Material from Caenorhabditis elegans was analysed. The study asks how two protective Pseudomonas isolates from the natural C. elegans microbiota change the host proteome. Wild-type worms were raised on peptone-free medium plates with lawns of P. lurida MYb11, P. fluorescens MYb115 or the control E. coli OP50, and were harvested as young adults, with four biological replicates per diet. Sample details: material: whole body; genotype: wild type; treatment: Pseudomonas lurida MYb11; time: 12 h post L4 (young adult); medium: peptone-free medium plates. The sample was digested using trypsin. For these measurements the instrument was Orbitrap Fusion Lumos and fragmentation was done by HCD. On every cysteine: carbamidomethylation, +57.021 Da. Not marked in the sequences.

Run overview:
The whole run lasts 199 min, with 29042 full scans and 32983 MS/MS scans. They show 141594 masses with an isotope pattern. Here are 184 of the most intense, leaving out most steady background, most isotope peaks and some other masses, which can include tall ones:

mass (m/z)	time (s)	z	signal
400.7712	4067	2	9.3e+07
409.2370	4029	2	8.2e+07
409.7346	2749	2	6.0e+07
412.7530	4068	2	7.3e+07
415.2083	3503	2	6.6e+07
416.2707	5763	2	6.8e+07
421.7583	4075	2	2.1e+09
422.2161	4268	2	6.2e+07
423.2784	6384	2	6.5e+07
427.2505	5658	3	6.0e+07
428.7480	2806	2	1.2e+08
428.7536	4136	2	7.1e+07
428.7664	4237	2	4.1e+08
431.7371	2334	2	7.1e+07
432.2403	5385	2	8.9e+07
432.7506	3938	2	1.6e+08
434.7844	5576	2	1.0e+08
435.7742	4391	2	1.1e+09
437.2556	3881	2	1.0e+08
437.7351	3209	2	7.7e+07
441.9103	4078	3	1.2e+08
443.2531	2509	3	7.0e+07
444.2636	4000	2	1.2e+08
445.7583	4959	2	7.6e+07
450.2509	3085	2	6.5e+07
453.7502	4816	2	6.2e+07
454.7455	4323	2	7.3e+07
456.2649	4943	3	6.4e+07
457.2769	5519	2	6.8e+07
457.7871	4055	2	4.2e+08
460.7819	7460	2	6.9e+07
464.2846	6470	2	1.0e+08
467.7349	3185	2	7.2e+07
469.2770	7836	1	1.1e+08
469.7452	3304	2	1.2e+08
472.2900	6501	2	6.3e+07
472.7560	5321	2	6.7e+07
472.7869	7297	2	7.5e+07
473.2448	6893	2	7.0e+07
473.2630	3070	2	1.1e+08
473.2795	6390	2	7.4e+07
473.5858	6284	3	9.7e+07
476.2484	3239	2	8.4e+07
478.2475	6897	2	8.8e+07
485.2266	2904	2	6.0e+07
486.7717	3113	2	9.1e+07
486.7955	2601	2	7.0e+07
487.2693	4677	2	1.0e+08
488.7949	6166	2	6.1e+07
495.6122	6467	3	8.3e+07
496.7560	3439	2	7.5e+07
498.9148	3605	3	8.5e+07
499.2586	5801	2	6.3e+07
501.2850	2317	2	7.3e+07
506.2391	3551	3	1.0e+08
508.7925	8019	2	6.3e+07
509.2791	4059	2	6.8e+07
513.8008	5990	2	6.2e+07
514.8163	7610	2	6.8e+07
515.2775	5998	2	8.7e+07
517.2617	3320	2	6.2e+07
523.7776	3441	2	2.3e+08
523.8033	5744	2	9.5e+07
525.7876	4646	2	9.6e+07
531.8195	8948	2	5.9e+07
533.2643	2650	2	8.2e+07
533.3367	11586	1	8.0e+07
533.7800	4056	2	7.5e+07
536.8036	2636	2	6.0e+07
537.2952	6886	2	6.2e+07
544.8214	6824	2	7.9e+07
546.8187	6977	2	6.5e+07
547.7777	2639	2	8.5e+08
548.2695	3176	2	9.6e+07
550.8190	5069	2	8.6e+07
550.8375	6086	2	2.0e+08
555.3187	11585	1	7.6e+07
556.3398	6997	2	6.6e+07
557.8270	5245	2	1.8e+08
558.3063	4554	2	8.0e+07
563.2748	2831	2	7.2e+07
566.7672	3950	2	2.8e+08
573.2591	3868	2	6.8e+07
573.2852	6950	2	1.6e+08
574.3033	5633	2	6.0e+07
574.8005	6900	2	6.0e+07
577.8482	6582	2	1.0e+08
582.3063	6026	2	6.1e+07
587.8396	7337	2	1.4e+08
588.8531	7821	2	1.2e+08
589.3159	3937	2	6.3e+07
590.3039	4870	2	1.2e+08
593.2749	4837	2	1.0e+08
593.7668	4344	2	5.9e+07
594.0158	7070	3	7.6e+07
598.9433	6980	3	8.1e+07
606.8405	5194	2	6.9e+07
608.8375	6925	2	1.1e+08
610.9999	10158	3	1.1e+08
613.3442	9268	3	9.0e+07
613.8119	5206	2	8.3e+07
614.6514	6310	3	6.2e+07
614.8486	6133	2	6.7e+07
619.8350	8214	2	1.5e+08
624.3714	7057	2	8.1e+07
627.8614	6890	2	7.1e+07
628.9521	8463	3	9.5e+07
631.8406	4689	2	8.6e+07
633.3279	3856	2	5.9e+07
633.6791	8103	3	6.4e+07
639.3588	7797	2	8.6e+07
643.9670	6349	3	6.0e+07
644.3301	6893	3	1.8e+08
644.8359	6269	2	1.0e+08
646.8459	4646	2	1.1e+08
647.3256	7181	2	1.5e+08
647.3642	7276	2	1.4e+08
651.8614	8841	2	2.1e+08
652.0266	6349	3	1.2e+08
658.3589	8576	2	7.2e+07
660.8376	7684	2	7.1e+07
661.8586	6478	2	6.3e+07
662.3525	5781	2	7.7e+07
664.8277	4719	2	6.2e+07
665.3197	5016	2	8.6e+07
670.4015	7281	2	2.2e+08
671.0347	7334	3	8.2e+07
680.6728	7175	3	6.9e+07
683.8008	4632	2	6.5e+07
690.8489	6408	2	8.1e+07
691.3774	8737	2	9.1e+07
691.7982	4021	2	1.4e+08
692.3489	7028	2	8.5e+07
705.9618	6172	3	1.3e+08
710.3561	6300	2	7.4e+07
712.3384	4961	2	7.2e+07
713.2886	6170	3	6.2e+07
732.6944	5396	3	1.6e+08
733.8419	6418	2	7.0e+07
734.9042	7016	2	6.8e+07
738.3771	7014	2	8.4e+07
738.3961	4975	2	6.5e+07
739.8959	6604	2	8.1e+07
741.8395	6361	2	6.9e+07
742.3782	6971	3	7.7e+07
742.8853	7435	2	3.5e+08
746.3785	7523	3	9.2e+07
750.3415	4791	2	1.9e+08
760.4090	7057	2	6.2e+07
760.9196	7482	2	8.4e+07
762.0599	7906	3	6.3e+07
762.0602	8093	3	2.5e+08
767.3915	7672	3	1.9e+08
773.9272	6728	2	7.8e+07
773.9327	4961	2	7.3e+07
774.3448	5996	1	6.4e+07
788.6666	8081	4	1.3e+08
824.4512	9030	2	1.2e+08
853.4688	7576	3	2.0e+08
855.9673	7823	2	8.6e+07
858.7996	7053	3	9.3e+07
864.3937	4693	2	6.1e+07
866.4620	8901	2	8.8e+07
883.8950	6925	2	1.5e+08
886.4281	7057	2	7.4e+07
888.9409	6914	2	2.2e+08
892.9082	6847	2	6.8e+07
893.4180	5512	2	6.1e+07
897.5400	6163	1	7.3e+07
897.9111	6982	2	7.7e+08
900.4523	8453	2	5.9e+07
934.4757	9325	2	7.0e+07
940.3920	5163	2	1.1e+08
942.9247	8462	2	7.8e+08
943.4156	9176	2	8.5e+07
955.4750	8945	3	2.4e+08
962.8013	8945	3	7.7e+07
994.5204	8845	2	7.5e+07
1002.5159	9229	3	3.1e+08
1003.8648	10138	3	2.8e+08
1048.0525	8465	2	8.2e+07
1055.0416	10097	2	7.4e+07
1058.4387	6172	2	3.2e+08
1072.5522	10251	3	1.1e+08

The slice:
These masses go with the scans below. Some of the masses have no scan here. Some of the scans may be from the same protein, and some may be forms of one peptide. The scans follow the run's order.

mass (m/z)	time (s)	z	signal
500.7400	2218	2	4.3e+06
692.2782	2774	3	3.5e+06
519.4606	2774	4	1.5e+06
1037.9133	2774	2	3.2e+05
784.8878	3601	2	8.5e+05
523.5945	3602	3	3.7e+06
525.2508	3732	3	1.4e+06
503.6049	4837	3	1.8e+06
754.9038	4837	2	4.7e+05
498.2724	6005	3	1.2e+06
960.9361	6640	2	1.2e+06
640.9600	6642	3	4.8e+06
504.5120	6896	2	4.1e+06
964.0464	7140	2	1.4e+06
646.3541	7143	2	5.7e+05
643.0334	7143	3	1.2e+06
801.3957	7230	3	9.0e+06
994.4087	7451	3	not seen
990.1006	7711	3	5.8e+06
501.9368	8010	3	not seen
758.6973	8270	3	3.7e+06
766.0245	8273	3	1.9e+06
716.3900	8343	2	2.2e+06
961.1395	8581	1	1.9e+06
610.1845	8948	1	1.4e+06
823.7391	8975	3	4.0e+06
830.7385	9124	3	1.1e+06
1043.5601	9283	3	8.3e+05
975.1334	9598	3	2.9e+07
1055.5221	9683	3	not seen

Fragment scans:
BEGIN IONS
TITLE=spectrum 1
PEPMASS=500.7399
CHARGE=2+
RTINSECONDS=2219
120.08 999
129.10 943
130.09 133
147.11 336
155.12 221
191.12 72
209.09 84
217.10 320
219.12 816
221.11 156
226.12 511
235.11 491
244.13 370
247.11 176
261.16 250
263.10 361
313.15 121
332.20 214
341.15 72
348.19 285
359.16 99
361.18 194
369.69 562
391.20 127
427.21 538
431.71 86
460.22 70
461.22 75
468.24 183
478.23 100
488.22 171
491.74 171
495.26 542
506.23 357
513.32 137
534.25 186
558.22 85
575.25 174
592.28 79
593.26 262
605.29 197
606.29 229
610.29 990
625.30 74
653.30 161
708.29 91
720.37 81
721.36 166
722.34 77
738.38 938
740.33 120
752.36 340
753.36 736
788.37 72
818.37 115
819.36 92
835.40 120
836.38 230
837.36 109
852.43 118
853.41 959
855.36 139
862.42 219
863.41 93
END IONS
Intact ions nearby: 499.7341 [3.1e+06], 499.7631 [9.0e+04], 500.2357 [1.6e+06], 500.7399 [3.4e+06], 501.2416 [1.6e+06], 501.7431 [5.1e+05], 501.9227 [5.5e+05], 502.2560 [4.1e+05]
Candidate sequences: {"FDKDFSNK": "confident, 99%"}
Source protein: Calreticulin (crt-1, P27798)
Labelled peaks:
ion	m/z
immonium F	120.08
y1-H2O	129.10
y1-NH3	130.09
y1	147.11
a2	235.11
y2-NH3	244.13
y2	261.16
b2	263.10
y3	348.19
int(DKD)	359.16
y6-NH3 2+	361.18
y6 2+	369.69
b3	391.20
y7 2+	427.21
y4-NH3	478.23
b4-H2O	488.22
precursor-H2O 2+	491.74
y4	495.26
b4	506.23
y5-H2O	592.28
y5-NH3	593.26
y5	610.29
b5	653.30
y6-H2O	720.37
y6-NH3	721.36
y6	738.38
b6	740.33
y7-H2O	835.40
y7-NH3	836.38
y7	853.41
Likely also present: M[Oxidation]VFASDGQK [z=2] - b2 247.11, y3 332.20, y5 534.25, y6 605.29, y7 752.36

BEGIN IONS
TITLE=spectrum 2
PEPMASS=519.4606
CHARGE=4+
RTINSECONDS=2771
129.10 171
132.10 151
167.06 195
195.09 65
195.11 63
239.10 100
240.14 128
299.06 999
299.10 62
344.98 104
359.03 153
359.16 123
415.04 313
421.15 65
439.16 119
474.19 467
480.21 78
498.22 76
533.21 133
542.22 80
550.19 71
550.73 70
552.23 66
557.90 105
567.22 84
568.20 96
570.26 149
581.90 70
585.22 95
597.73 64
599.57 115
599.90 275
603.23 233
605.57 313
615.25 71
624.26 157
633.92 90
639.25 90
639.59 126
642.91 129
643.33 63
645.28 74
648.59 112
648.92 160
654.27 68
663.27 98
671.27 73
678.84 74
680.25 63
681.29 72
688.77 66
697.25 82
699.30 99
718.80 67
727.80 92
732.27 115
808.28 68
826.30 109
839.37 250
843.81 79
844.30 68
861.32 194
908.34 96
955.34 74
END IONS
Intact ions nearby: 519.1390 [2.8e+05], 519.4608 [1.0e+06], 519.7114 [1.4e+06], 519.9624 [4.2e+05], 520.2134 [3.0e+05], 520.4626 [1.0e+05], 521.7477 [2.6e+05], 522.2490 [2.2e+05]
Candidate sequences: {"KDDDEEEKEEEEGHDEL": "confident, 99%"}
Source protein: Calreticulin (crt-1, P27798)
Labelled peaks:
ion	m/z
y1	132.10
b3	359.16
int(EGHD)	439.16
b4	474.19
b9-H2O 2+	550.73
b14 3+	567.22
y5	570.26
b5-H2O	585.22
b5	603.23
b15 3+	605.57
b10-H2O 2+	615.25
b10 2+	624.26
b16 3+	648.59
b16 3+ iso1	648.92
y11-H2O 2+	663.27
y6-H2O	681.29
b11 2+	688.77
y6	699.30
y12-H2O 2+	727.80
b6	732.27
b7-NH3	844.30
b7	861.32

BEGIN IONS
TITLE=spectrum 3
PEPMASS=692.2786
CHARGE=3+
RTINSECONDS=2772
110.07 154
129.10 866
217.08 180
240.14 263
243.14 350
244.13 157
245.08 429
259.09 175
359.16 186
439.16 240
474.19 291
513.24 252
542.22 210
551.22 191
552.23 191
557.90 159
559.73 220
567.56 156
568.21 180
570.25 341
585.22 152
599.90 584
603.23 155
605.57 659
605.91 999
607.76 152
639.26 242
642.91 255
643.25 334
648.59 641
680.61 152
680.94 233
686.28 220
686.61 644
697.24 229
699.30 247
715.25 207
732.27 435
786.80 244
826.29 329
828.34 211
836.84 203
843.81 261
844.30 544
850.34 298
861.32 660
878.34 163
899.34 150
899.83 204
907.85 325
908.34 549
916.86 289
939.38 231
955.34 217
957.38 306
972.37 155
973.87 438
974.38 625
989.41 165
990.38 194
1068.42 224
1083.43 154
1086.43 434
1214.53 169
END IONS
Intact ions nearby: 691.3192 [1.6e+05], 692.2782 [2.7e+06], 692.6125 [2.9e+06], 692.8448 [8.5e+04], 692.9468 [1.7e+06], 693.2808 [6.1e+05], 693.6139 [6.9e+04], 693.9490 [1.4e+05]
The same neutral mass as scan 2, in a different charge state and at about the same time. The peaks in common include that scan's b3, b4, b5, b6, b7, y5 and y6.
Candidate sequences: {"KDDDEEEKEEEEGHDEL": "confident, 99%"}
Source protein: Calreticulin (crt-1, P27798)
Labelled peaks:
ion	m/z
immonium H	110.07
int(DE-CO)	217.08
y2-H2O	243.14
b2	244.13
int(DE)	245.08
int(EE)	259.09
b3	359.16
int(EGHD)	439.16
b4	474.19
y4	513.24
b9-NH3 2+	551.22
b9 2+	559.73
y5	570.25
b5-H2O	585.22
b5	603.23
y10 2+	607.76
precursor-H2O 3+	686.28
precursor-NH3 3+	686.61
y6	699.30
b6-NH3	715.25
b6	732.27
y7	828.34
b14 2+	850.34
b7	861.32
b15-NH3 2+	899.34
b15-NH3 2+ iso1	899.83
b15 2+	907.85
y8-H2O	939.38
y8	957.38
b16 2+	972.37
y16 2+	973.87
y16 2+ iso1	974.38
b8	989.41
y9-H2O	1068.42
y9	1086.43
y10	1214.53

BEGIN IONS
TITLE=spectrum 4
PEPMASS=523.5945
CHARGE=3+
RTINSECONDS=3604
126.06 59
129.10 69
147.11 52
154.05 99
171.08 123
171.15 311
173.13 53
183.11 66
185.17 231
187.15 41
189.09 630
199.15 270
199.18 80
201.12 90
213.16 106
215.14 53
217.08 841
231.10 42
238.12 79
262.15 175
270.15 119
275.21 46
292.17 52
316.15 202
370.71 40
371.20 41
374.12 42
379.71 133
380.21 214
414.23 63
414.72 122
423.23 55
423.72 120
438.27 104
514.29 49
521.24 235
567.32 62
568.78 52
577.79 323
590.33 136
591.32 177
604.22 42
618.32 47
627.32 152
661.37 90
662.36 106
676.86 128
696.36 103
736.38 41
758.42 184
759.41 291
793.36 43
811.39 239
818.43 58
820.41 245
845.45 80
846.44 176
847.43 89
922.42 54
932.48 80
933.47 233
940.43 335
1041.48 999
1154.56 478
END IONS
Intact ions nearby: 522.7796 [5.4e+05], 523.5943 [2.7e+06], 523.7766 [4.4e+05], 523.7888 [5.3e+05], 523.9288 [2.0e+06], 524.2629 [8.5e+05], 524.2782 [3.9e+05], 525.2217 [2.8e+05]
Candidate sequences: {"SEVVITEDEEYKK": "confident, 99%"}
Source protein: Acetyl-CoA C-acetyltransferase (CELE_T02G5.7, Q22101)
Labelled peaks:
ion	m/z
y1-H2O	129.10
y1	147.11
int(VV-CO)	171.15
int(VI-CO)	185.17
int(IT-CO)	187.15
a2	189.09
int(VV)	199.15
int(VI)	213.16
int(IT)	215.14
b2	217.08
int(TE)	231.10
y2	275.21
int(YK)	292.17
b3	316.15
int(EDE)	374.12
y3	438.27
y8 2+	521.24
y4	567.32
y9-H2O 2+	568.78
y9 2+	577.79
y10-H2O 2+	618.32
y10 2+	627.32
y11 2+	676.86
y5	696.36
y6	811.39
y7-H2O	922.42
y7	940.43
y8	1041.48
y9	1154.56

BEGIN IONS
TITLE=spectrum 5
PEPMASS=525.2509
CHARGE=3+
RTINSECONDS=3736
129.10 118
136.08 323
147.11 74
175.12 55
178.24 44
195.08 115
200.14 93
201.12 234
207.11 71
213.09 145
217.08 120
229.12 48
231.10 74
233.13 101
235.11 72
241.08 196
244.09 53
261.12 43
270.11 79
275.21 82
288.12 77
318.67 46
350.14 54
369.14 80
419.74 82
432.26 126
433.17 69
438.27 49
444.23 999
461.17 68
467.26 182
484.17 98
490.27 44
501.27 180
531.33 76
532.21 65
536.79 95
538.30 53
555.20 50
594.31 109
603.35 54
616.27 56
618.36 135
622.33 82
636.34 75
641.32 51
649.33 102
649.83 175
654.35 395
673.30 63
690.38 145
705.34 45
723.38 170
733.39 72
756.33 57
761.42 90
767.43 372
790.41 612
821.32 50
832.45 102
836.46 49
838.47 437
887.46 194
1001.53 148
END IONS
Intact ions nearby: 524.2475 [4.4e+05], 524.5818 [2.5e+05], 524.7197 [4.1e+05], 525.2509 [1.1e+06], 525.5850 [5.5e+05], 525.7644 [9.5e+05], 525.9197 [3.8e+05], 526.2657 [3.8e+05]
Candidate sequences: {"EEQDAYAIESYKK": "confident, 99%"}
Source protein: Acetyl-CoA C-acetyltransferase (CELE_T02G5.7, Q22101)
Labelled peaks:
ion	m/z
y1-H2O	129.10
immonium Y	136.08
y1	147.11
a2	231.10
b2-H2O	241.08
y2	275.21
y5-H2O 2+	318.67
int(DAY)	350.14
b3-H2O	369.14
y7 2+	419.74
y3	438.27
b4-H2O	484.17
y8 2+	501.27
y9 2+	536.79
b5-H2O	555.20
y10 2+	594.31
y5-H2O	636.34
y11-H2O 2+	649.33
y11-NH3 2+	649.83
y5	654.35
y6	767.43
y7	838.47
y8	1001.53

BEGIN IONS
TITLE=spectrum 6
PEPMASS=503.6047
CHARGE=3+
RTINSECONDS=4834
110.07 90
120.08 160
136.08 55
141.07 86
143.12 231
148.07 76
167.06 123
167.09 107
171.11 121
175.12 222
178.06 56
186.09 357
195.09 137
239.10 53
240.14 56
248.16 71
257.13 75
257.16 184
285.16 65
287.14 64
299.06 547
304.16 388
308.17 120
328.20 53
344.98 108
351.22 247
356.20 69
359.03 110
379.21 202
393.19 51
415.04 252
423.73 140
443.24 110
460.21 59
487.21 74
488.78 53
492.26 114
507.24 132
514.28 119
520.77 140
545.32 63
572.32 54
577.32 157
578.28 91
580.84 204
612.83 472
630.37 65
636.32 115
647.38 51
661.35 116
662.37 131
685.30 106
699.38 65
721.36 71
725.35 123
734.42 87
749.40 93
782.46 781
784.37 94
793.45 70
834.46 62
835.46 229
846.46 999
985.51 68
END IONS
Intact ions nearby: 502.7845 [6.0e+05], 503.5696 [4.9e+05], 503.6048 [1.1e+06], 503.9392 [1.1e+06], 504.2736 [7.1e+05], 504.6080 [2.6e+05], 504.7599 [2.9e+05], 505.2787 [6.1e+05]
Candidate sequences: {"GGAVAIGHPLGM[Oxidation]SGLR": "confident, 99%"}
Source protein: Acetyl-CoA C-acetyltransferase (CELE_T02G5.7, Q22101)
Labelled peaks:
ion	m/z
immonium H	110.07
y1	175.12
b3	186.09
a4	257.16
b4	285.16
int(IGH)	308.17
y3-NH3	328.20
b5	356.20
int(AIGH)	379.21
y8 2+	423.73
y10-CH4SO 2+	488.78
y9 2+	492.26
y10 2+	520.77
y11-CH4SO 2+	545.32
y6-CH4SO	572.32
y11 2+	577.32
y12-CH4SO 2+	580.84
y12 2+	612.83
y13-CH4SO 2+	630.37
y6	636.32
y13 2+	662.37
y7	749.40
y8-CH4SO	782.46
y8	846.46

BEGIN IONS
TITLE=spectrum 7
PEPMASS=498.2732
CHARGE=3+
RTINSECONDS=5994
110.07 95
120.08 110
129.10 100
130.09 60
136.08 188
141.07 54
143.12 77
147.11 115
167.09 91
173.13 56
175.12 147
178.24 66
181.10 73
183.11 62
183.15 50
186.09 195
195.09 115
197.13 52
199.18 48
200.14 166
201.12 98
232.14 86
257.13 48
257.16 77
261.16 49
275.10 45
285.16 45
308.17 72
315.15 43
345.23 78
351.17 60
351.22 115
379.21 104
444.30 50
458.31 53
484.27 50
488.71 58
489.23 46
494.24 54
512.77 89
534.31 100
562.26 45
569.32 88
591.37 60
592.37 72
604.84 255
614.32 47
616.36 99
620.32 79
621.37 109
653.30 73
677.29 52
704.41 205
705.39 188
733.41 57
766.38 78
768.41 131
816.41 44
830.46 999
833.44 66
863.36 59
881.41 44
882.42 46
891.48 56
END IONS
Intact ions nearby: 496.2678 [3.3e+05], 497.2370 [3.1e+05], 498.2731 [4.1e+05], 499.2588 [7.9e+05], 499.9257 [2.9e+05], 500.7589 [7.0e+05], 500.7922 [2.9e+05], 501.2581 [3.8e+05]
Against scan 6, the neutral mass is about 15.99 Da lighter. Recurring here: scan 6's b3, b4 and y1. Moved by the same mass, divided by the ion's charge: scan 6's y6 to 620.32, y7 to 733.41, y8 to 830.46, y9 2+ to 484.27, y10 2+ to 512.77.
Candidate sequences: {"GGAVAIGHPLGMSGLR": "confident, 99%"}
Source protein: Acetyl-CoA C-acetyltransferase (CELE_T02G5.7, Q22101)
Labelled peaks:
ion	m/z
immonium H	110.07
y1	175.12
b3	186.09
a4	257.16
b4	285.16
int(IGH)	308.17
y3	345.23
int(AIGH)	379.21
y9 2+	484.27
y10 2+	512.77
y11 2+	569.32
y12 2+	604.84
y6	620.32
y7	733.41
y8	830.46

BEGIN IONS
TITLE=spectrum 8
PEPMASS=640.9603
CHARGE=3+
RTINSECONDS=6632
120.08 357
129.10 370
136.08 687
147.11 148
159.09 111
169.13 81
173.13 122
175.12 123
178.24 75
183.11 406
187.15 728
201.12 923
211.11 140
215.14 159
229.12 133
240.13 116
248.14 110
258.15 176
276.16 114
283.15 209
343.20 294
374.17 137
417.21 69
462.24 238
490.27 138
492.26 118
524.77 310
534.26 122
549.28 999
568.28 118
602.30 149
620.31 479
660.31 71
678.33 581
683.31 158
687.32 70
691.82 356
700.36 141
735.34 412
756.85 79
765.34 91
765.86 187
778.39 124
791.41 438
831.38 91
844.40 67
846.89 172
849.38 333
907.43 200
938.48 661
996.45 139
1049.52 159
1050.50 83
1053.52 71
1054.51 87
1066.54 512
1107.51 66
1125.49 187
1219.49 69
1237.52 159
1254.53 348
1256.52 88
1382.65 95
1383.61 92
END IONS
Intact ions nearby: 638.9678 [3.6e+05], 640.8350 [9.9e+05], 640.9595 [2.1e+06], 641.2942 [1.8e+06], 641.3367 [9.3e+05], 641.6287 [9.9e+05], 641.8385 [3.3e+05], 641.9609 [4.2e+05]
Candidate sequences: {"EVYFKEEFNDASWEK": "confident, 99%"}
Source protein: Calreticulin (crt-1, P27798)
Labelled peaks:
ion	m/z
immonium F	120.08
y1-H2O	129.10
immonium Y	136.08
y1	147.11
immonium W	159.09
a2	201.12
b2-H2O	211.11
b2	229.12
y2-H2O	258.15
b3-H2O	374.17
y3	462.24
int(FKEE)	534.26
y4	549.28
int(YFKE)	568.28
y5-H2O	602.30
y5	620.31
y11-NH3 2+	683.31
y11 2+	691.82
y6	735.34
y12-NH3 2+	756.85
y12 2+	765.34
b6-H2O	778.39
y7-H2O	831.38
y13 2+	846.89
y7	849.38
b7-H2O	907.43
y8	996.45
b8-H2O	1054.51
y9	1125.49
y10-NH3	1237.52
y10	1254.53
y11	1382.65

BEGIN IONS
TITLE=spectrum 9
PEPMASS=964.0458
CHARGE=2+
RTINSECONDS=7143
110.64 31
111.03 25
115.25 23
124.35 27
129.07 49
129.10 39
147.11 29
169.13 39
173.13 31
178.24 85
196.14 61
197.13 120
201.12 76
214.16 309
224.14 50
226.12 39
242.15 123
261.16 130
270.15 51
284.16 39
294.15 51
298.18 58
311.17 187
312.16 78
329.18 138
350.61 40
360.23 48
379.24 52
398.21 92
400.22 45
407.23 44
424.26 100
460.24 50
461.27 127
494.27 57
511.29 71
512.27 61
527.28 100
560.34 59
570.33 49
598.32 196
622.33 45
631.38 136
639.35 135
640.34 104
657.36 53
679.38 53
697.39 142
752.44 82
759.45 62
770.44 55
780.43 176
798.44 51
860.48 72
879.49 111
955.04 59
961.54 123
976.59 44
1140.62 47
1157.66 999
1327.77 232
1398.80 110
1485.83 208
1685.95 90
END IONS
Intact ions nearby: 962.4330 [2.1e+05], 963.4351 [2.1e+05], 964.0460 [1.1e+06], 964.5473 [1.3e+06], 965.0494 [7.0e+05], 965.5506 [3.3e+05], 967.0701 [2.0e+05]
Candidate sequences: {"QISLSAGLPVTTQAVTVNK": "confident, 99%"}
Source protein: Acetyl-CoA C-acetyltransferase (CELE_T02G5.7, Q22101)
Labelled peaks:
ion	m/z
int(AG)	129.07
y1-H2O	129.10
y1	147.11
int(PV-CO)	169.13
int(IS-CO)	173.13
int(PV)	197.13
int(IS)	201.12
a2	214.16
b2-H2O	224.14
b2	242.15
y2	261.16
int(PVT)	298.18
b3-H2O	311.17
b3-NH3	312.16
b3	329.18
y3	360.23
int(TQAV)	400.22
b4-H2O	424.26
y4	461.27
b5-H2O	511.29
b5-NH3	512.27
int(PVTTQ)	527.28
y5	560.34
y11-H2O 2+	570.33
int(PVTTQA)	598.32
y6	631.38
b7-H2O	639.35
b7-NH3	640.34
b7	657.36
b8-H2O	752.44
b8	770.44
y8	860.48
precursor-H2O 2+	955.04
y9	961.54
y11-NH3	1140.62
y11	1157.66
y13	1327.77
y14	1398.80
y15	1485.83
y17	1685.95

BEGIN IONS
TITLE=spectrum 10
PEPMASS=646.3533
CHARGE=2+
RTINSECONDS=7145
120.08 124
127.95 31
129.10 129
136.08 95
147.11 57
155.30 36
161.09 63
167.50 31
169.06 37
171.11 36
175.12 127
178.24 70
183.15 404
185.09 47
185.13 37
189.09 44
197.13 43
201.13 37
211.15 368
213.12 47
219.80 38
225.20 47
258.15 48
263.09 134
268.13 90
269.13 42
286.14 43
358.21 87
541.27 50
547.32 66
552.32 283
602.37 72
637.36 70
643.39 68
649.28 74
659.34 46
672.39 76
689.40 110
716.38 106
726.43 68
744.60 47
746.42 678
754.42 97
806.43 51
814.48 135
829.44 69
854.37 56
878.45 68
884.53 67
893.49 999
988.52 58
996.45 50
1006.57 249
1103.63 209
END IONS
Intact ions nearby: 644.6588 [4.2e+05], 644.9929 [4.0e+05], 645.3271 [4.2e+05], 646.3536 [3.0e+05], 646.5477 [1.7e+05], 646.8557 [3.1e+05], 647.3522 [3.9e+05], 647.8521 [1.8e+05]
Candidate sequences: {"STPLFGSSLLNR": "confident, 99%"}
Source protein: Oxidation resistance protein 1 (lmd-3, H2L003)
Labelled peaks:
ion	m/z
immonium F	120.08
a2	161.09
y1	175.12
int(PL-CO)	183.15
b2	189.09
int(SL)	201.13
int(PL)	211.15
a3	258.15
b3-H2O	268.13
b3	286.14
int(PLF)	358.21
y10 2+	552.32
y5	602.37
precursor-H2O 2+	637.36
y6	689.40
y7	746.42
y8	893.49
y9	1006.57
y10	1103.63

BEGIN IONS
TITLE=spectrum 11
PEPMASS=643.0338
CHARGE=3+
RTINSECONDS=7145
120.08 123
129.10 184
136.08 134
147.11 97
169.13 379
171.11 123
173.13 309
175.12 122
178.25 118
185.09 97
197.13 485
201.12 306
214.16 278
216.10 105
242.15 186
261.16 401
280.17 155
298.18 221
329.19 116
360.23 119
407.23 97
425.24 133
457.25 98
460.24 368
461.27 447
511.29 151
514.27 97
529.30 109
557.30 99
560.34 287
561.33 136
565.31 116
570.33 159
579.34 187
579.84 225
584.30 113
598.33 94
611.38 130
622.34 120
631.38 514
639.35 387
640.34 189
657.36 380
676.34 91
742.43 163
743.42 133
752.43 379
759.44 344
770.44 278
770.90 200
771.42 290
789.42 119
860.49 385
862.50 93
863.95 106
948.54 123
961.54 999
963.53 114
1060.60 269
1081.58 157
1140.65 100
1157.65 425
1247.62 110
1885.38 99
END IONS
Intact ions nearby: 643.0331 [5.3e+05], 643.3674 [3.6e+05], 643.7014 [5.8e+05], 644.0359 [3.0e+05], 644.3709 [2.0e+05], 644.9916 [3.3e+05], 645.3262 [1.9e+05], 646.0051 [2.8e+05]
The same neutral mass as scan 9, in a different charge state and at about the same time. The peaks in common include that scan's y2, y3, y4, y5, y6, y8, y9 and y11.
Candidate sequences: {"QISLSAGLPVTTQAVTVNK": "confident, 99%"}
Source protein: Acetyl-CoA C-acetyltransferase (CELE_T02G5.7, Q22101)
Labelled peaks:
ion	m/z
y1-H2O	129.10
y1	147.11
int(PV-CO)	169.13
int(GL)	171.11
int(IS-CO)	173.13
int(PV)	197.13
int(IS)	201.12
a2	214.16
int(SAG)	216.10
b2	242.15
y2	261.16
int(PVT-H2O)	280.17
int(PVT)	298.18
b3	329.19
y3	360.23
b4-NH3	425.24
y4	461.27
b5-H2O	511.29
b5	529.30
y5	560.34
y11-H2O 2+	570.33
y11 2+	579.34
y11 2+ iso1	579.84
int(PVTTQA)	598.33
y6	631.38
b7-H2O	639.35
b7-NH3	640.34
b7	657.36
y15 2+	743.42
b8-H2O	752.43
y7	759.44
b8	770.44
y8	860.49
b10-H2O	948.54
y9	961.54
y10	1060.60
y11-NH3	1140.65
y11	1157.65

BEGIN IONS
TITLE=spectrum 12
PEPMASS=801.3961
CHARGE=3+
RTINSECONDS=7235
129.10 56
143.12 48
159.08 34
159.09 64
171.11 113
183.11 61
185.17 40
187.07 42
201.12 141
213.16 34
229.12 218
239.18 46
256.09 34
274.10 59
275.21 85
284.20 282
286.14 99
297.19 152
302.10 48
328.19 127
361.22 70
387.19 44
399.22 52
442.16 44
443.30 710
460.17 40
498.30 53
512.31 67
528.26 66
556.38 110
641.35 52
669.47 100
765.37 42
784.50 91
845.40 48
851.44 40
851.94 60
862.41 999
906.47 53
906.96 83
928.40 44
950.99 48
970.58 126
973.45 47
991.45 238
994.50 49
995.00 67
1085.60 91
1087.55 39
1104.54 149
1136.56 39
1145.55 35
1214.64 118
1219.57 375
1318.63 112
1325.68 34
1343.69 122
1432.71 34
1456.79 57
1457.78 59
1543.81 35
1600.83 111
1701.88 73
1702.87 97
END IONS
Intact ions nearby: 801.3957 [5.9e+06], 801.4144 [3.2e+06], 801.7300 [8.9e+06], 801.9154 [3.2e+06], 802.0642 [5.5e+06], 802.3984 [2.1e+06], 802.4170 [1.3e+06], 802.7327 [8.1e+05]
Candidate sequences: {"IDGESAQTGSLEEDWDLLPAKK": "confident, 99%"}
Source protein: Calreticulin (crt-1, P27798)
Labelled peaks:
ion	m/z
y1-H2O	129.10
int(SA)	159.08
immonium W	159.09
int(GE)	187.07
a2	201.12
b2	229.12
int(GES-H2O)	256.09
int(GES)	274.10
y2	275.21
b3	286.14
int(PAK)	297.19
int(DGE)	302.10
int(GSLE)	387.19
y4	443.30
y5	556.38
y6	669.47
y7	784.50
y15 2+	851.44
y15 2+ iso1	851.94
y16-H2O 2+	906.47
y16-NH3 2+	906.96
b10-H2O	928.40
y17 2+	950.99
y8	970.58
y18 2+	994.50
y18 2+ iso1	995.00
y9	1085.60
y20 2+	1087.55
y10	1214.64
y11-H2O	1325.68
y11	1343.69
y12	1456.79
y12 iso1	1457.78
y13	1543.81
y14	1600.83
y15	1701.88
y15 iso1	1702.87
Likely also present: AVLVDLEPGTMDSVR [z=2] - b2 171.11, b3 284.20, y3 361.22, b5 498.30, y8 862.41, y9 991.45, y10 1104.54, y11 1219.57, y12 1318.63

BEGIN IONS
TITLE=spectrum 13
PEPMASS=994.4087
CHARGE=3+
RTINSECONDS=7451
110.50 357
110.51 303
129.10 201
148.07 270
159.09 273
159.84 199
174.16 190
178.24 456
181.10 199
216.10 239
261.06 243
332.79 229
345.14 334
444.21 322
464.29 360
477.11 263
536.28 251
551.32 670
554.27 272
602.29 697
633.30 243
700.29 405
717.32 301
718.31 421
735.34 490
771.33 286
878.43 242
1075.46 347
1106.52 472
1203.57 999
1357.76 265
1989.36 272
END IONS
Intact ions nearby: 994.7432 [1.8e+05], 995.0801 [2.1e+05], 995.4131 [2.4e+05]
Candidate sequences: {"KPEDWDDEM[Oxidation]DGEWEPPMIDNPEYK": "tentative, 60%", "something else": "tentative, 40%"}
Source protein: Calreticulin (crt-1, P27798), if the peptide is right
Labelled peaks:
ion	m/z
y1-H2O	129.10
immonium W	159.09
y4	536.28
int(PPMID)	554.27
y10 2+	602.29
y5-NH3	633.30
b6	771.33
y7	878.43
y9	1106.52
y10	1203.57

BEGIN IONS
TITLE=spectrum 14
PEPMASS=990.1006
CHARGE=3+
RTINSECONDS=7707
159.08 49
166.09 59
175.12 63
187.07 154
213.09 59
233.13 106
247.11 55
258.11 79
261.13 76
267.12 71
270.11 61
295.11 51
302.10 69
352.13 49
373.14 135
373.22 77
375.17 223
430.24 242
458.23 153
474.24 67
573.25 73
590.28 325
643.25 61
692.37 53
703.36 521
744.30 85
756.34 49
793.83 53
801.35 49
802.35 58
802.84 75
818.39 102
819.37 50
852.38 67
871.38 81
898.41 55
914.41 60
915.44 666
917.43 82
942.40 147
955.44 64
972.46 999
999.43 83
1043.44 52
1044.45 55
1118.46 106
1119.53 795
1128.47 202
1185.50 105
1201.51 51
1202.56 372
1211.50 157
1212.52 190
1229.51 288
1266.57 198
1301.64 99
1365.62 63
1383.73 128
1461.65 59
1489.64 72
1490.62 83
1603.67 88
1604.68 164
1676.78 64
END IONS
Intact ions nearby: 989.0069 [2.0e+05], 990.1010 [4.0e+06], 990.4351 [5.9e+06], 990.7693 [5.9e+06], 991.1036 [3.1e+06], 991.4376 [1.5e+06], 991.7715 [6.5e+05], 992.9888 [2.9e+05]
Candidate sequences: {"ADADLGDFHGETPYNVM[Oxidation]FGPDICGPTR": "confident, 99%"}
Source protein: Calreticulin (crt-1, P27798)
Labelled peaks:
ion	m/z
a2	159.08
y1	175.12
b2	187.07
int(PD)	213.09
int(PY-CO)	233.13
int(VM[Oxidation])	247.11
b3	258.11
int(PY)	261.13
int(M[Oxidation]F-CO)	267.12
int(GPD)	270.11
int(M[Oxidation]F)	295.11
int(DAD)	302.10
int(M[Oxidation]FG)	352.13
b4	373.14
y3	373.22
int(PYN)	375.17
y4	430.24
y8 2+	458.23
int(PYNV)	474.24
y5-NH3	573.25
y5	590.28
y6	703.36
b15-NH3 2+	793.83
y7-NH3	801.35
b15 2+	802.35
y7	818.39
y8-NH3	898.41
a9	914.41
y8	915.44
b9	942.40
y9-NH3	955.44
y9	972.46
y10	1119.53
b11	1128.47
y11-CH4SO	1202.56
b12-H2O	1211.50
b12-H2O iso1	1212.52
b12	1229.51
y11	1266.57
y12-CH4SO	1301.64
b14	1489.64
b15	1603.67
b15 iso1	1604.68

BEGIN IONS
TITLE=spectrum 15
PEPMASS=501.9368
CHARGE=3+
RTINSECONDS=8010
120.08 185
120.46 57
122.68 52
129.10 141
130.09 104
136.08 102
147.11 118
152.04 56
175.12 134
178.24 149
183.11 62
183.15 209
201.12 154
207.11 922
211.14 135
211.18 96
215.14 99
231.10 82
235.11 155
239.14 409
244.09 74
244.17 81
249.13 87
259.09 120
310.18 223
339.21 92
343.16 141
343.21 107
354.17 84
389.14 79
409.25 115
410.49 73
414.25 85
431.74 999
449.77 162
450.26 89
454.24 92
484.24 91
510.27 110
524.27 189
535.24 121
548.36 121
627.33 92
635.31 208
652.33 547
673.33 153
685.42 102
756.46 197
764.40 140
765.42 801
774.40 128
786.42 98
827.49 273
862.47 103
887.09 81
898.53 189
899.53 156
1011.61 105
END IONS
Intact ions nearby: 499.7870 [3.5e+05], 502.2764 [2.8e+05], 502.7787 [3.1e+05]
Candidate sequences: {"SFEELAAAHFLIR": "confident, 99%"}
Source protein: DNA-directed RNA polymerase III subunit RPC3 (let-611, Q8IG67)
Labelled peaks:
ion	m/z
immonium F	120.08
y1	175.12
a2	207.11
b2	235.11
y5 2+	343.21
y7 2+	414.25
y8 2+	449.77
y4	548.36
y5	685.42
y6	756.46
y7	827.49
y8	898.53
y9	1011.61

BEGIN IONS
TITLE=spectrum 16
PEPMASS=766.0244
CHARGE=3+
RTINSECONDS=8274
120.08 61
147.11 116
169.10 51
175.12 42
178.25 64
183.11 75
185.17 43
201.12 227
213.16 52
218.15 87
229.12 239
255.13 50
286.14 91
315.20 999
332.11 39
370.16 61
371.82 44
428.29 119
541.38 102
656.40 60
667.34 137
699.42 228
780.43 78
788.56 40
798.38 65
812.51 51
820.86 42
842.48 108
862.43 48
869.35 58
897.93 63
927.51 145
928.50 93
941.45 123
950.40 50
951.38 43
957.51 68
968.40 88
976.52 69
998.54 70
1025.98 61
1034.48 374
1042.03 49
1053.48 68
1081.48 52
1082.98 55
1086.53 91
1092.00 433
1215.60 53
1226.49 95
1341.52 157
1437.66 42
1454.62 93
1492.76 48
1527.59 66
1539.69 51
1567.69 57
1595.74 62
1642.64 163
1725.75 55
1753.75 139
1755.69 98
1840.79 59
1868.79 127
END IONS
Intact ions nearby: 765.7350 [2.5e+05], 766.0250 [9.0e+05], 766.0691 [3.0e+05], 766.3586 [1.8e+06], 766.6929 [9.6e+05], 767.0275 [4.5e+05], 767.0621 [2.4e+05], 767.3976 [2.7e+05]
Candidate sequences: unknown

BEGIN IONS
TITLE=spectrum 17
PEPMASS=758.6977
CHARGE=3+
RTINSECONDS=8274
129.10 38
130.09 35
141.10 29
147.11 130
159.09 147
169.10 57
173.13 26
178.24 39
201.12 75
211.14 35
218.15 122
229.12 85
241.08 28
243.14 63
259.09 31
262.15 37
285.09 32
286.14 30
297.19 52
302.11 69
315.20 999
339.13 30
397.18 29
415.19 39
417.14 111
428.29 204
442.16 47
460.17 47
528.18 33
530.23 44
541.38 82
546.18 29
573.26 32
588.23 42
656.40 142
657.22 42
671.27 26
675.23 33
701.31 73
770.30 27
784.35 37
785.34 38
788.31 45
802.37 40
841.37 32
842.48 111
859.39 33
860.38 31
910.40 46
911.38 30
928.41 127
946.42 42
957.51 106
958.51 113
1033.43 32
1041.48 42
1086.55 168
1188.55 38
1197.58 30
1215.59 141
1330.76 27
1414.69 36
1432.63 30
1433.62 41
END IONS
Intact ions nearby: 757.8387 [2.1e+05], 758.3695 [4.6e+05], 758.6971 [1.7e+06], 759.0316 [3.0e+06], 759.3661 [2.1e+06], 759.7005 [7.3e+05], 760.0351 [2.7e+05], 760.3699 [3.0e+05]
Against scan 12, the neutral mass is about 128.10 Da lighter. Shared peaks include that scan's b2 and b3. Shifted by that mass: that scan's y2 to 147.11 (y1 here), y4 to 315.20 (y3 here), y5 to 428.29 (y4 here), y6 to 541.38 (y5 here), y7 to 656.40 (y6 here).
Candidate sequences: {"IDGESAQTGSLEEDWDLLPAK": "confident, 99%"}
Source protein: Calreticulin (crt-1, P27798)
Labelled peaks:
ion	m/z
y1-H2O	129.10
y1-NH3	130.09
int(PA-CO)	141.10
y1	147.11
immonium W	159.09
int(PA)	169.10
a2	201.12
int(LP)	211.14
y2	218.15
b2	229.12
int(EE-H2O)	241.08
int(LE)	243.14
int(EE)	259.09
b3	286.14
y3-H2O	297.19
y3	315.20
b4-H2O	397.18
b4	415.19
int(DWD)	417.14
y4	428.29
int(DWDL)	530.23
y5	541.38
int(EDWD)	546.18
b6	573.26
y6	656.40
b7	701.31
b8-H2O	784.35
b8-NH3	785.34
b8	802.37
b9-H2O	841.37
y7	842.48
b9	859.39
b10-H2O	928.41
b10	946.42
y8	957.51
y8 iso1	958.51
b11-H2O	1041.48
y9	1086.55
b12	1188.55
y10-H2O	1197.58
y10	1215.59
b14	1432.63

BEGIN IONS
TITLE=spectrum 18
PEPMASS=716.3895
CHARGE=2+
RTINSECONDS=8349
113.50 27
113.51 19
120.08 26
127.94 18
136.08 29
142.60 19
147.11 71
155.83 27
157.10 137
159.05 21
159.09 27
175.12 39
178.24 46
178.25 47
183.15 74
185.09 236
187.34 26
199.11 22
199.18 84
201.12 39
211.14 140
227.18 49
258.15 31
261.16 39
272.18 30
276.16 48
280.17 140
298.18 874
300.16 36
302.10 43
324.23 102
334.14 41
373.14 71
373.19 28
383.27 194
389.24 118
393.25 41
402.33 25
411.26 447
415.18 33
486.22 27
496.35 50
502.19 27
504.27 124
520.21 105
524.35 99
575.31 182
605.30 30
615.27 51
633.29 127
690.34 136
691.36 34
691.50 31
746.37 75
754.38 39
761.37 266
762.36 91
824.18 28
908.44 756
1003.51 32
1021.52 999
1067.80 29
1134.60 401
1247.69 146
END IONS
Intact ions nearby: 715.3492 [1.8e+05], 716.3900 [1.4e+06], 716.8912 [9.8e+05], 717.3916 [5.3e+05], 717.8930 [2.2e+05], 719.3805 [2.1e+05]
Candidate sequences: {"SPLIIFADADLEK": "confident, 99%"}
Source protein: 10-formyltetrahydrofolate dehydrogenase (alh-3, G5ECV9)
Labelled peaks:
ion	m/z
immonium F	120.08
y1	147.11
a2	157.10
int(PL-CO)	183.15
b2	185.09
int(LI-CO)	199.18
int(PL)	211.14
int(LI)	227.18
y2-H2O	258.15
int(IF)	261.16
y2	276.16
b3-H2O	280.17
b3	298.18
int(ADL)	300.16
int(DAD)	302.10
int(PLI)	324.23
int(FAD)	334.14
int(ADAD)	373.14
a4	383.27
y3	389.24
b4-H2O	393.25
b4	411.26
int(DADL)	415.18
a5	496.35
y4	504.27
b5	524.35
y5	575.31
y6	690.34
y7	761.37
y8	908.44
y9-H2O	1003.51
y9	1021.52
y10	1134.60
y11	1247.69

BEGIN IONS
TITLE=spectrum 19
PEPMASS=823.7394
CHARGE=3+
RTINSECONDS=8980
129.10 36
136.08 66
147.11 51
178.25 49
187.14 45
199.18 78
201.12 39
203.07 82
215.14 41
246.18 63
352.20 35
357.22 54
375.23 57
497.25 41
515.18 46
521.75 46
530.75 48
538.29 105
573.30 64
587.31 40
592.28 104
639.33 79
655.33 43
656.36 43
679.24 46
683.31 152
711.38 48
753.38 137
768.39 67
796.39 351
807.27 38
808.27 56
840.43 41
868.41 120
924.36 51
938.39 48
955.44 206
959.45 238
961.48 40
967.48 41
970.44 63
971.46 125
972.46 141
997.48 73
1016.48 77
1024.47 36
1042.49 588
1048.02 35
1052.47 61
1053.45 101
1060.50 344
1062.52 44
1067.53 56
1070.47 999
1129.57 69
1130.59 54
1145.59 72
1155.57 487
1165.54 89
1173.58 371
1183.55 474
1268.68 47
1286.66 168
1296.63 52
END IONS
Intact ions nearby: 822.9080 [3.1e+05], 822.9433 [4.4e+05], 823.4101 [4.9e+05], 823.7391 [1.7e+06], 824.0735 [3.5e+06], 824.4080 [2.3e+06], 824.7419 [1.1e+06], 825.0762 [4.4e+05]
Candidate sequences: {"SDELTHLYTLILN[Deamidated]SDNTYEVK": "confident, 99%"}
Source protein: Calreticulin (crt-1, P27798)
Labelled peaks:
ion	m/z
y1-H2O	129.10
immonium Y	136.08
y1	147.11
int(LT-CO)	187.14
b2	203.07
int(LT)	215.14
y2	246.18
int(LTH)	352.20
y3-H2O	357.22
y3	375.23
b9-H2O 2+	521.75
b9 2+	530.75
y4	538.29
y10 2+	592.28
y5	639.33
b6	683.31
y6	753.38
a7	768.39
b7	796.39
y7	868.41
y8	955.44
b8	959.45
b9-H2O	1042.49
y9-H2O	1052.47
y9-NH3	1053.45
b9	1060.50
y9	1070.47
a10	1145.59
b10-H2O	1155.57
y10-H2O	1165.54
b10	1173.58
y10	1183.55
b11	1286.66
y11	1296.63

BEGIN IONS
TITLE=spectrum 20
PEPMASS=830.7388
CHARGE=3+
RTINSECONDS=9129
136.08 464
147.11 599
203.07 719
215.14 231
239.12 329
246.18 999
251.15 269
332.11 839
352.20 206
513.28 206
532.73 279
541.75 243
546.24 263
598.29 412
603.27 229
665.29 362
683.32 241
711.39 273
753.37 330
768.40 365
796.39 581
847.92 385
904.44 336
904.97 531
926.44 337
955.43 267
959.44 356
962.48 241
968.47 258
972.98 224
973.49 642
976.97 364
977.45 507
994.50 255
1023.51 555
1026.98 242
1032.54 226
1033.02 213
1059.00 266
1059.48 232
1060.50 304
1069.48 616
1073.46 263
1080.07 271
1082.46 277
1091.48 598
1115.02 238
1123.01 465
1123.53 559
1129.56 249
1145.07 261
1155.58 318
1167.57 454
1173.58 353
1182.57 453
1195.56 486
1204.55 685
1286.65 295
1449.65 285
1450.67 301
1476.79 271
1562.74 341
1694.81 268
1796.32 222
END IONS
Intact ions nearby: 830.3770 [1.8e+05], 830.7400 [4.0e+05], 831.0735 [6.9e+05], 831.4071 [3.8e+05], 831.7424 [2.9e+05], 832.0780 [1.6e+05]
Candidate sequences: unassigned

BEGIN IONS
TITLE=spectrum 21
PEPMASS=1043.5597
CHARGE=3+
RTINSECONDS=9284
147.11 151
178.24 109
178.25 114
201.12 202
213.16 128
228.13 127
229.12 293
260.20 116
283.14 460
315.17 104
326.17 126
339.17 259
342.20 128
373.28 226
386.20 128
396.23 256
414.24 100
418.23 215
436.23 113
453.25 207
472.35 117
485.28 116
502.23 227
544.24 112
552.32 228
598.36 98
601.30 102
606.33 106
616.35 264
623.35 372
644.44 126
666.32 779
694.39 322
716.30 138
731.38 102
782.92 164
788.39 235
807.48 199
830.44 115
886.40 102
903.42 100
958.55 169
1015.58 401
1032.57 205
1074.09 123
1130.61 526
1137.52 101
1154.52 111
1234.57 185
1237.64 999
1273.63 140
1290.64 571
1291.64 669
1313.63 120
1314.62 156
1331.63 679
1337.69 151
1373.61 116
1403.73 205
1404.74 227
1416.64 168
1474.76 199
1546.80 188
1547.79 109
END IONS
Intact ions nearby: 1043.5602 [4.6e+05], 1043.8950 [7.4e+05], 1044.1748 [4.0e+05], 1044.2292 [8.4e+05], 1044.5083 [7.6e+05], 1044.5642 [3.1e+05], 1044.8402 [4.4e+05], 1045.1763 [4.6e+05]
Candidate sequences: {"IVNSLAYSLAPGQLGVAAICN[Deamidated]GGGEATAVLIK": "fairly confident, 90%"}
Source protein: Acetyl-CoA C-acetyltransferase (CELE_T02G5.7, Q22101)
Labelled peaks:
ion	m/z
y1	147.11
b2	213.16
int(GVA)	228.13
y2	260.20
int(PGQ)	283.14
int(NSL)	315.17
y3	373.28
int(NSLA)	386.20
b4-H2O	396.23
b4	414.24
int(PGQLG)	453.25
y4	472.35
int(PGQLGV)	552.32
b6	598.36
y6	644.44
b8-H2O	830.44
y10	958.55
y11	1015.58
b10	1032.57
y12	1130.61
y13	1290.64
y13 iso1	1291.64
y14	1403.73
y14 iso1	1404.74
y15	1474.76

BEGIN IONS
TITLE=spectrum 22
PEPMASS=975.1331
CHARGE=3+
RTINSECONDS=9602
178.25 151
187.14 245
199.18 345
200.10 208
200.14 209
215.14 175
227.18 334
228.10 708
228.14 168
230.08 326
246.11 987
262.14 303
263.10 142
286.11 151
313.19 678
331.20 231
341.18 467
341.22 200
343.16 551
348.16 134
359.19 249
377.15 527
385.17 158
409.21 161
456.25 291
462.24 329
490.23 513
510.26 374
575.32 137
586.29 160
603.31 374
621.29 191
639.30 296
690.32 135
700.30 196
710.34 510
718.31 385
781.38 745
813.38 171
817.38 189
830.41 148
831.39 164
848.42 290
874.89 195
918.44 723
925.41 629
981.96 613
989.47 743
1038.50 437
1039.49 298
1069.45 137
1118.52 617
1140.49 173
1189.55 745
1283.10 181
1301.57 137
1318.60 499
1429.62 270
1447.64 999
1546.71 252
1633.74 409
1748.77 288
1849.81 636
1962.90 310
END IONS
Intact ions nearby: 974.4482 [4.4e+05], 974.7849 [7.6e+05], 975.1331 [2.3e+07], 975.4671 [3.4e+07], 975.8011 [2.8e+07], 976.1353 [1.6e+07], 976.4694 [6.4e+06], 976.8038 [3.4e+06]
Candidate sequences: {"SGTIFDNIIITDSVEEAEAHAAETFDK": "confident, 99%"}
Source protein: Calreticulin (crt-1, P27798)
Labelled peaks:
ion	m/z
int(TI-CO)	187.14
int(II-CO)	199.18
int(NI-CO)	200.14
int(TI)	215.14
int(II)	227.18
b3-H2O	228.10
int(NI)	228.14
int(DN)	230.08
b3	246.11
y2	262.14
int(FD)	263.10
a4	331.20
b4-H2O	341.18
int(NII)	341.22
int(DNI)	343.16
b4	359.19
int(FDN)	377.15
y3	409.21
int(DNII)	456.25
int(IFDN)	490.23
y4	510.26
b6	621.29
y5	639.30
y6	710.34
b7-NH3	718.31
y7	781.38
y15 2+	817.38
b8-H2O	830.41
b8-NH3	831.39
b8	848.42
y16 2+	874.89
y8	918.44
y17 2+	925.41
y18 2+	981.96
y9	989.47
y19 2+	1038.50
y10	1118.52
y11	1189.55
y23 2+	1283.10
y12-NH3	1301.57
y12	1318.60
y13-H2O	1429.62
y13	1447.64
y14	1546.71
y15	1633.74
y16	1748.77
y17	1849.81
y18	1962.90

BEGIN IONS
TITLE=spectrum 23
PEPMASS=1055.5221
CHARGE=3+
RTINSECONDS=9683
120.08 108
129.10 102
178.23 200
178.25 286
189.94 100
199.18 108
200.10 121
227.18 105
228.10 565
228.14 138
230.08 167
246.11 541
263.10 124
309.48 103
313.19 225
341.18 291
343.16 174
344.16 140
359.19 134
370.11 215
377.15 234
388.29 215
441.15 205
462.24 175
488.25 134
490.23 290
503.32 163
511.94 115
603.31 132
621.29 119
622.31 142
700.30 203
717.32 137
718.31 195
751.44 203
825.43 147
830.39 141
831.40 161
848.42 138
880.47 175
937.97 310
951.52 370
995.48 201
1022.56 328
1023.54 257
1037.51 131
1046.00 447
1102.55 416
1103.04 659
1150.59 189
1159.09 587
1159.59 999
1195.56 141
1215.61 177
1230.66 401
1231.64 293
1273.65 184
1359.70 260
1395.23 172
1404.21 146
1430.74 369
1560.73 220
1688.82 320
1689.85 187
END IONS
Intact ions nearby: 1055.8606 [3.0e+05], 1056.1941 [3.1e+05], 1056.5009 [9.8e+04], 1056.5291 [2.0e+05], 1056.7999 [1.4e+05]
Relative to scan 22, this peptide measures about 241.17 Da heavier. The peaks in common include that scan's b3, b4, b6 and b8. Shifted by that mass: that scan's y4 to 751.44 (y6 here), y5 to 880.47 (y7 here), y6 to 951.52 (y8 here), y7 to 1022.56 (y9 here), y8 to 1159.59 (y10 here).
Candidate sequences: {"SGTIFDNIIITDSVEEAEAHAAETFDKLK": "confident, 99%"}
Source protein: Calreticulin (crt-1, P27798)
Labelled peaks:
ion	m/z
immonium F	120.08
y1-H2O	129.10
int(II-CO)	199.18
int(II)	227.18
b3-H2O	228.10
int(NI)	228.14
int(DN)	230.08
b3	246.11
int(FD)	263.10
b4-H2O	341.18
int(DNI)	343.16
b4	359.19
int(FDN)	377.15
y3	388.29
b5-H2O	488.25
int(IFDN)	490.23
y4	503.32
b6	621.29
b7-H2O	717.32
b7-NH3	718.31
y6	751.44
b8-H2O	830.39
b8-NH3	831.40
b8	848.42
y7	880.47
y17 2+	937.97
y8	951.52
y18 2+	995.48
y9	1022.56
y19-NH3 2+	1037.51
y19 2+	1046.00
y20 2+	1102.55
y21-NH3 2+	1150.59
y21 2+	1159.09
y10	1159.59
y22 2+	1215.61
y11	1230.66
b12-NH3	1273.65
y12	1359.70
y13	1430.74
y15	1688.82

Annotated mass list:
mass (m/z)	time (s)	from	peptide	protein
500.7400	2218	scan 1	FDKDFSNK	crt-1
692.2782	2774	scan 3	KDDDEEEKEEEEGHDEL	crt-1
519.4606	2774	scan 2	KDDDEEEKEEEEGHDEL	crt-1
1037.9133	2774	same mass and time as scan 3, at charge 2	KDDDEEEKEEEEGHDEL	crt-1
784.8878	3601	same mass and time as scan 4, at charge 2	SEVVITEDEEYKK	Acetyl-CoA C-acetyltransferase (Q22101)
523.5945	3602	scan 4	SEVVITEDEEYKK	Acetyl-CoA C-acetyltransferase (Q22101)
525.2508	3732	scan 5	EEQDAYAIESYKK	Acetyl-CoA C-acetyltransferase (Q22101)
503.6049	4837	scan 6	GGAVAIGHPLGM[Oxidation]SGLR	Acetyl-CoA C-acetyltransferase (Q22101)
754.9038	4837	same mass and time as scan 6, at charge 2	GGAVAIGHPLGM[Oxidation]SGLR	Acetyl-CoA C-acetyltransferase (Q22101)
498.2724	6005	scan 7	GGAVAIGHPLGMSGLR	Acetyl-CoA C-acetyltransferase (Q22101)
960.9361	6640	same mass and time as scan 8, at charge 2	EVYFKEEFNDASWEK	crt-1
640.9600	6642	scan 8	EVYFKEEFNDASWEK	crt-1
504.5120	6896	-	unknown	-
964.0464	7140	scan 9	QISLSAGLPVTTQAVTVNK	Acetyl-CoA C-acetyltransferase (Q22101)
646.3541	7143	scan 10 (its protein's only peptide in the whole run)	STPLFGSSLLNR	lmd-3 (rests on one peptide)
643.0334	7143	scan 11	QISLSAGLPVTTQAVTVNK	Acetyl-CoA C-acetyltransferase (Q22101)
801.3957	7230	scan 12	IDGESAQTGSLEEDWDLLPAKK	crt-1
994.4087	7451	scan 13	KPEDWDDEM[Oxidation]DGEWEPPMIDNPEYK (uncertain)	crt-1, if the peptide is right
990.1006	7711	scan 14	ADADLGDFHGETPYNVM[Oxidation]FGPDICGPTR	crt-1
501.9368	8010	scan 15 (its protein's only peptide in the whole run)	SFEELAAAHFLIR	let-611 (rests on one peptide)
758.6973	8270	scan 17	IDGESAQTGSLEEDWDLLPAK	crt-1
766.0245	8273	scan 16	unknown	-
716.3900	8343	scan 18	SPLIIFADADLEK	alh-3
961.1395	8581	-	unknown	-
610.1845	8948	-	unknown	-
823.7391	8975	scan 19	SDELTHLYTLILN[Deamidated]SDNTYEVK	crt-1
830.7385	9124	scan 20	unknown	-
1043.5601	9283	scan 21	IVNSLAYSLAPGQLGVAAICN[Deamidated]GGGEATAVLIK	Acetyl-CoA C-acetyltransferase (Q22101)
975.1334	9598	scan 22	SGTIFDNIIITDSVEEAEAHAAETFDK	crt-1
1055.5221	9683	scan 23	SGTIFDNIIITDSVEEAEAHAAETFDKLK	crt-1

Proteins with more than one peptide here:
- Scans 1, 2, 3, 8, 12, 14, 17, 19, 22 and 23: 9 peptides of Calreticulin (crt-1, P27798). These scans cover residues 16-30, 76-83, 111-137, 160-202, 318-346 and 379-395 of its 395 residues. Scan 13 may belong here too.
- Scans 4, 5, 6, 7, 9, 11 and 21: 5 peptides of Acetyl-CoA C-acetyltransferase (CELE_T02G5.7, Q22101). These scans cover residues 70-88, 173-185, 209-221 and 341-388 of its 390 residues.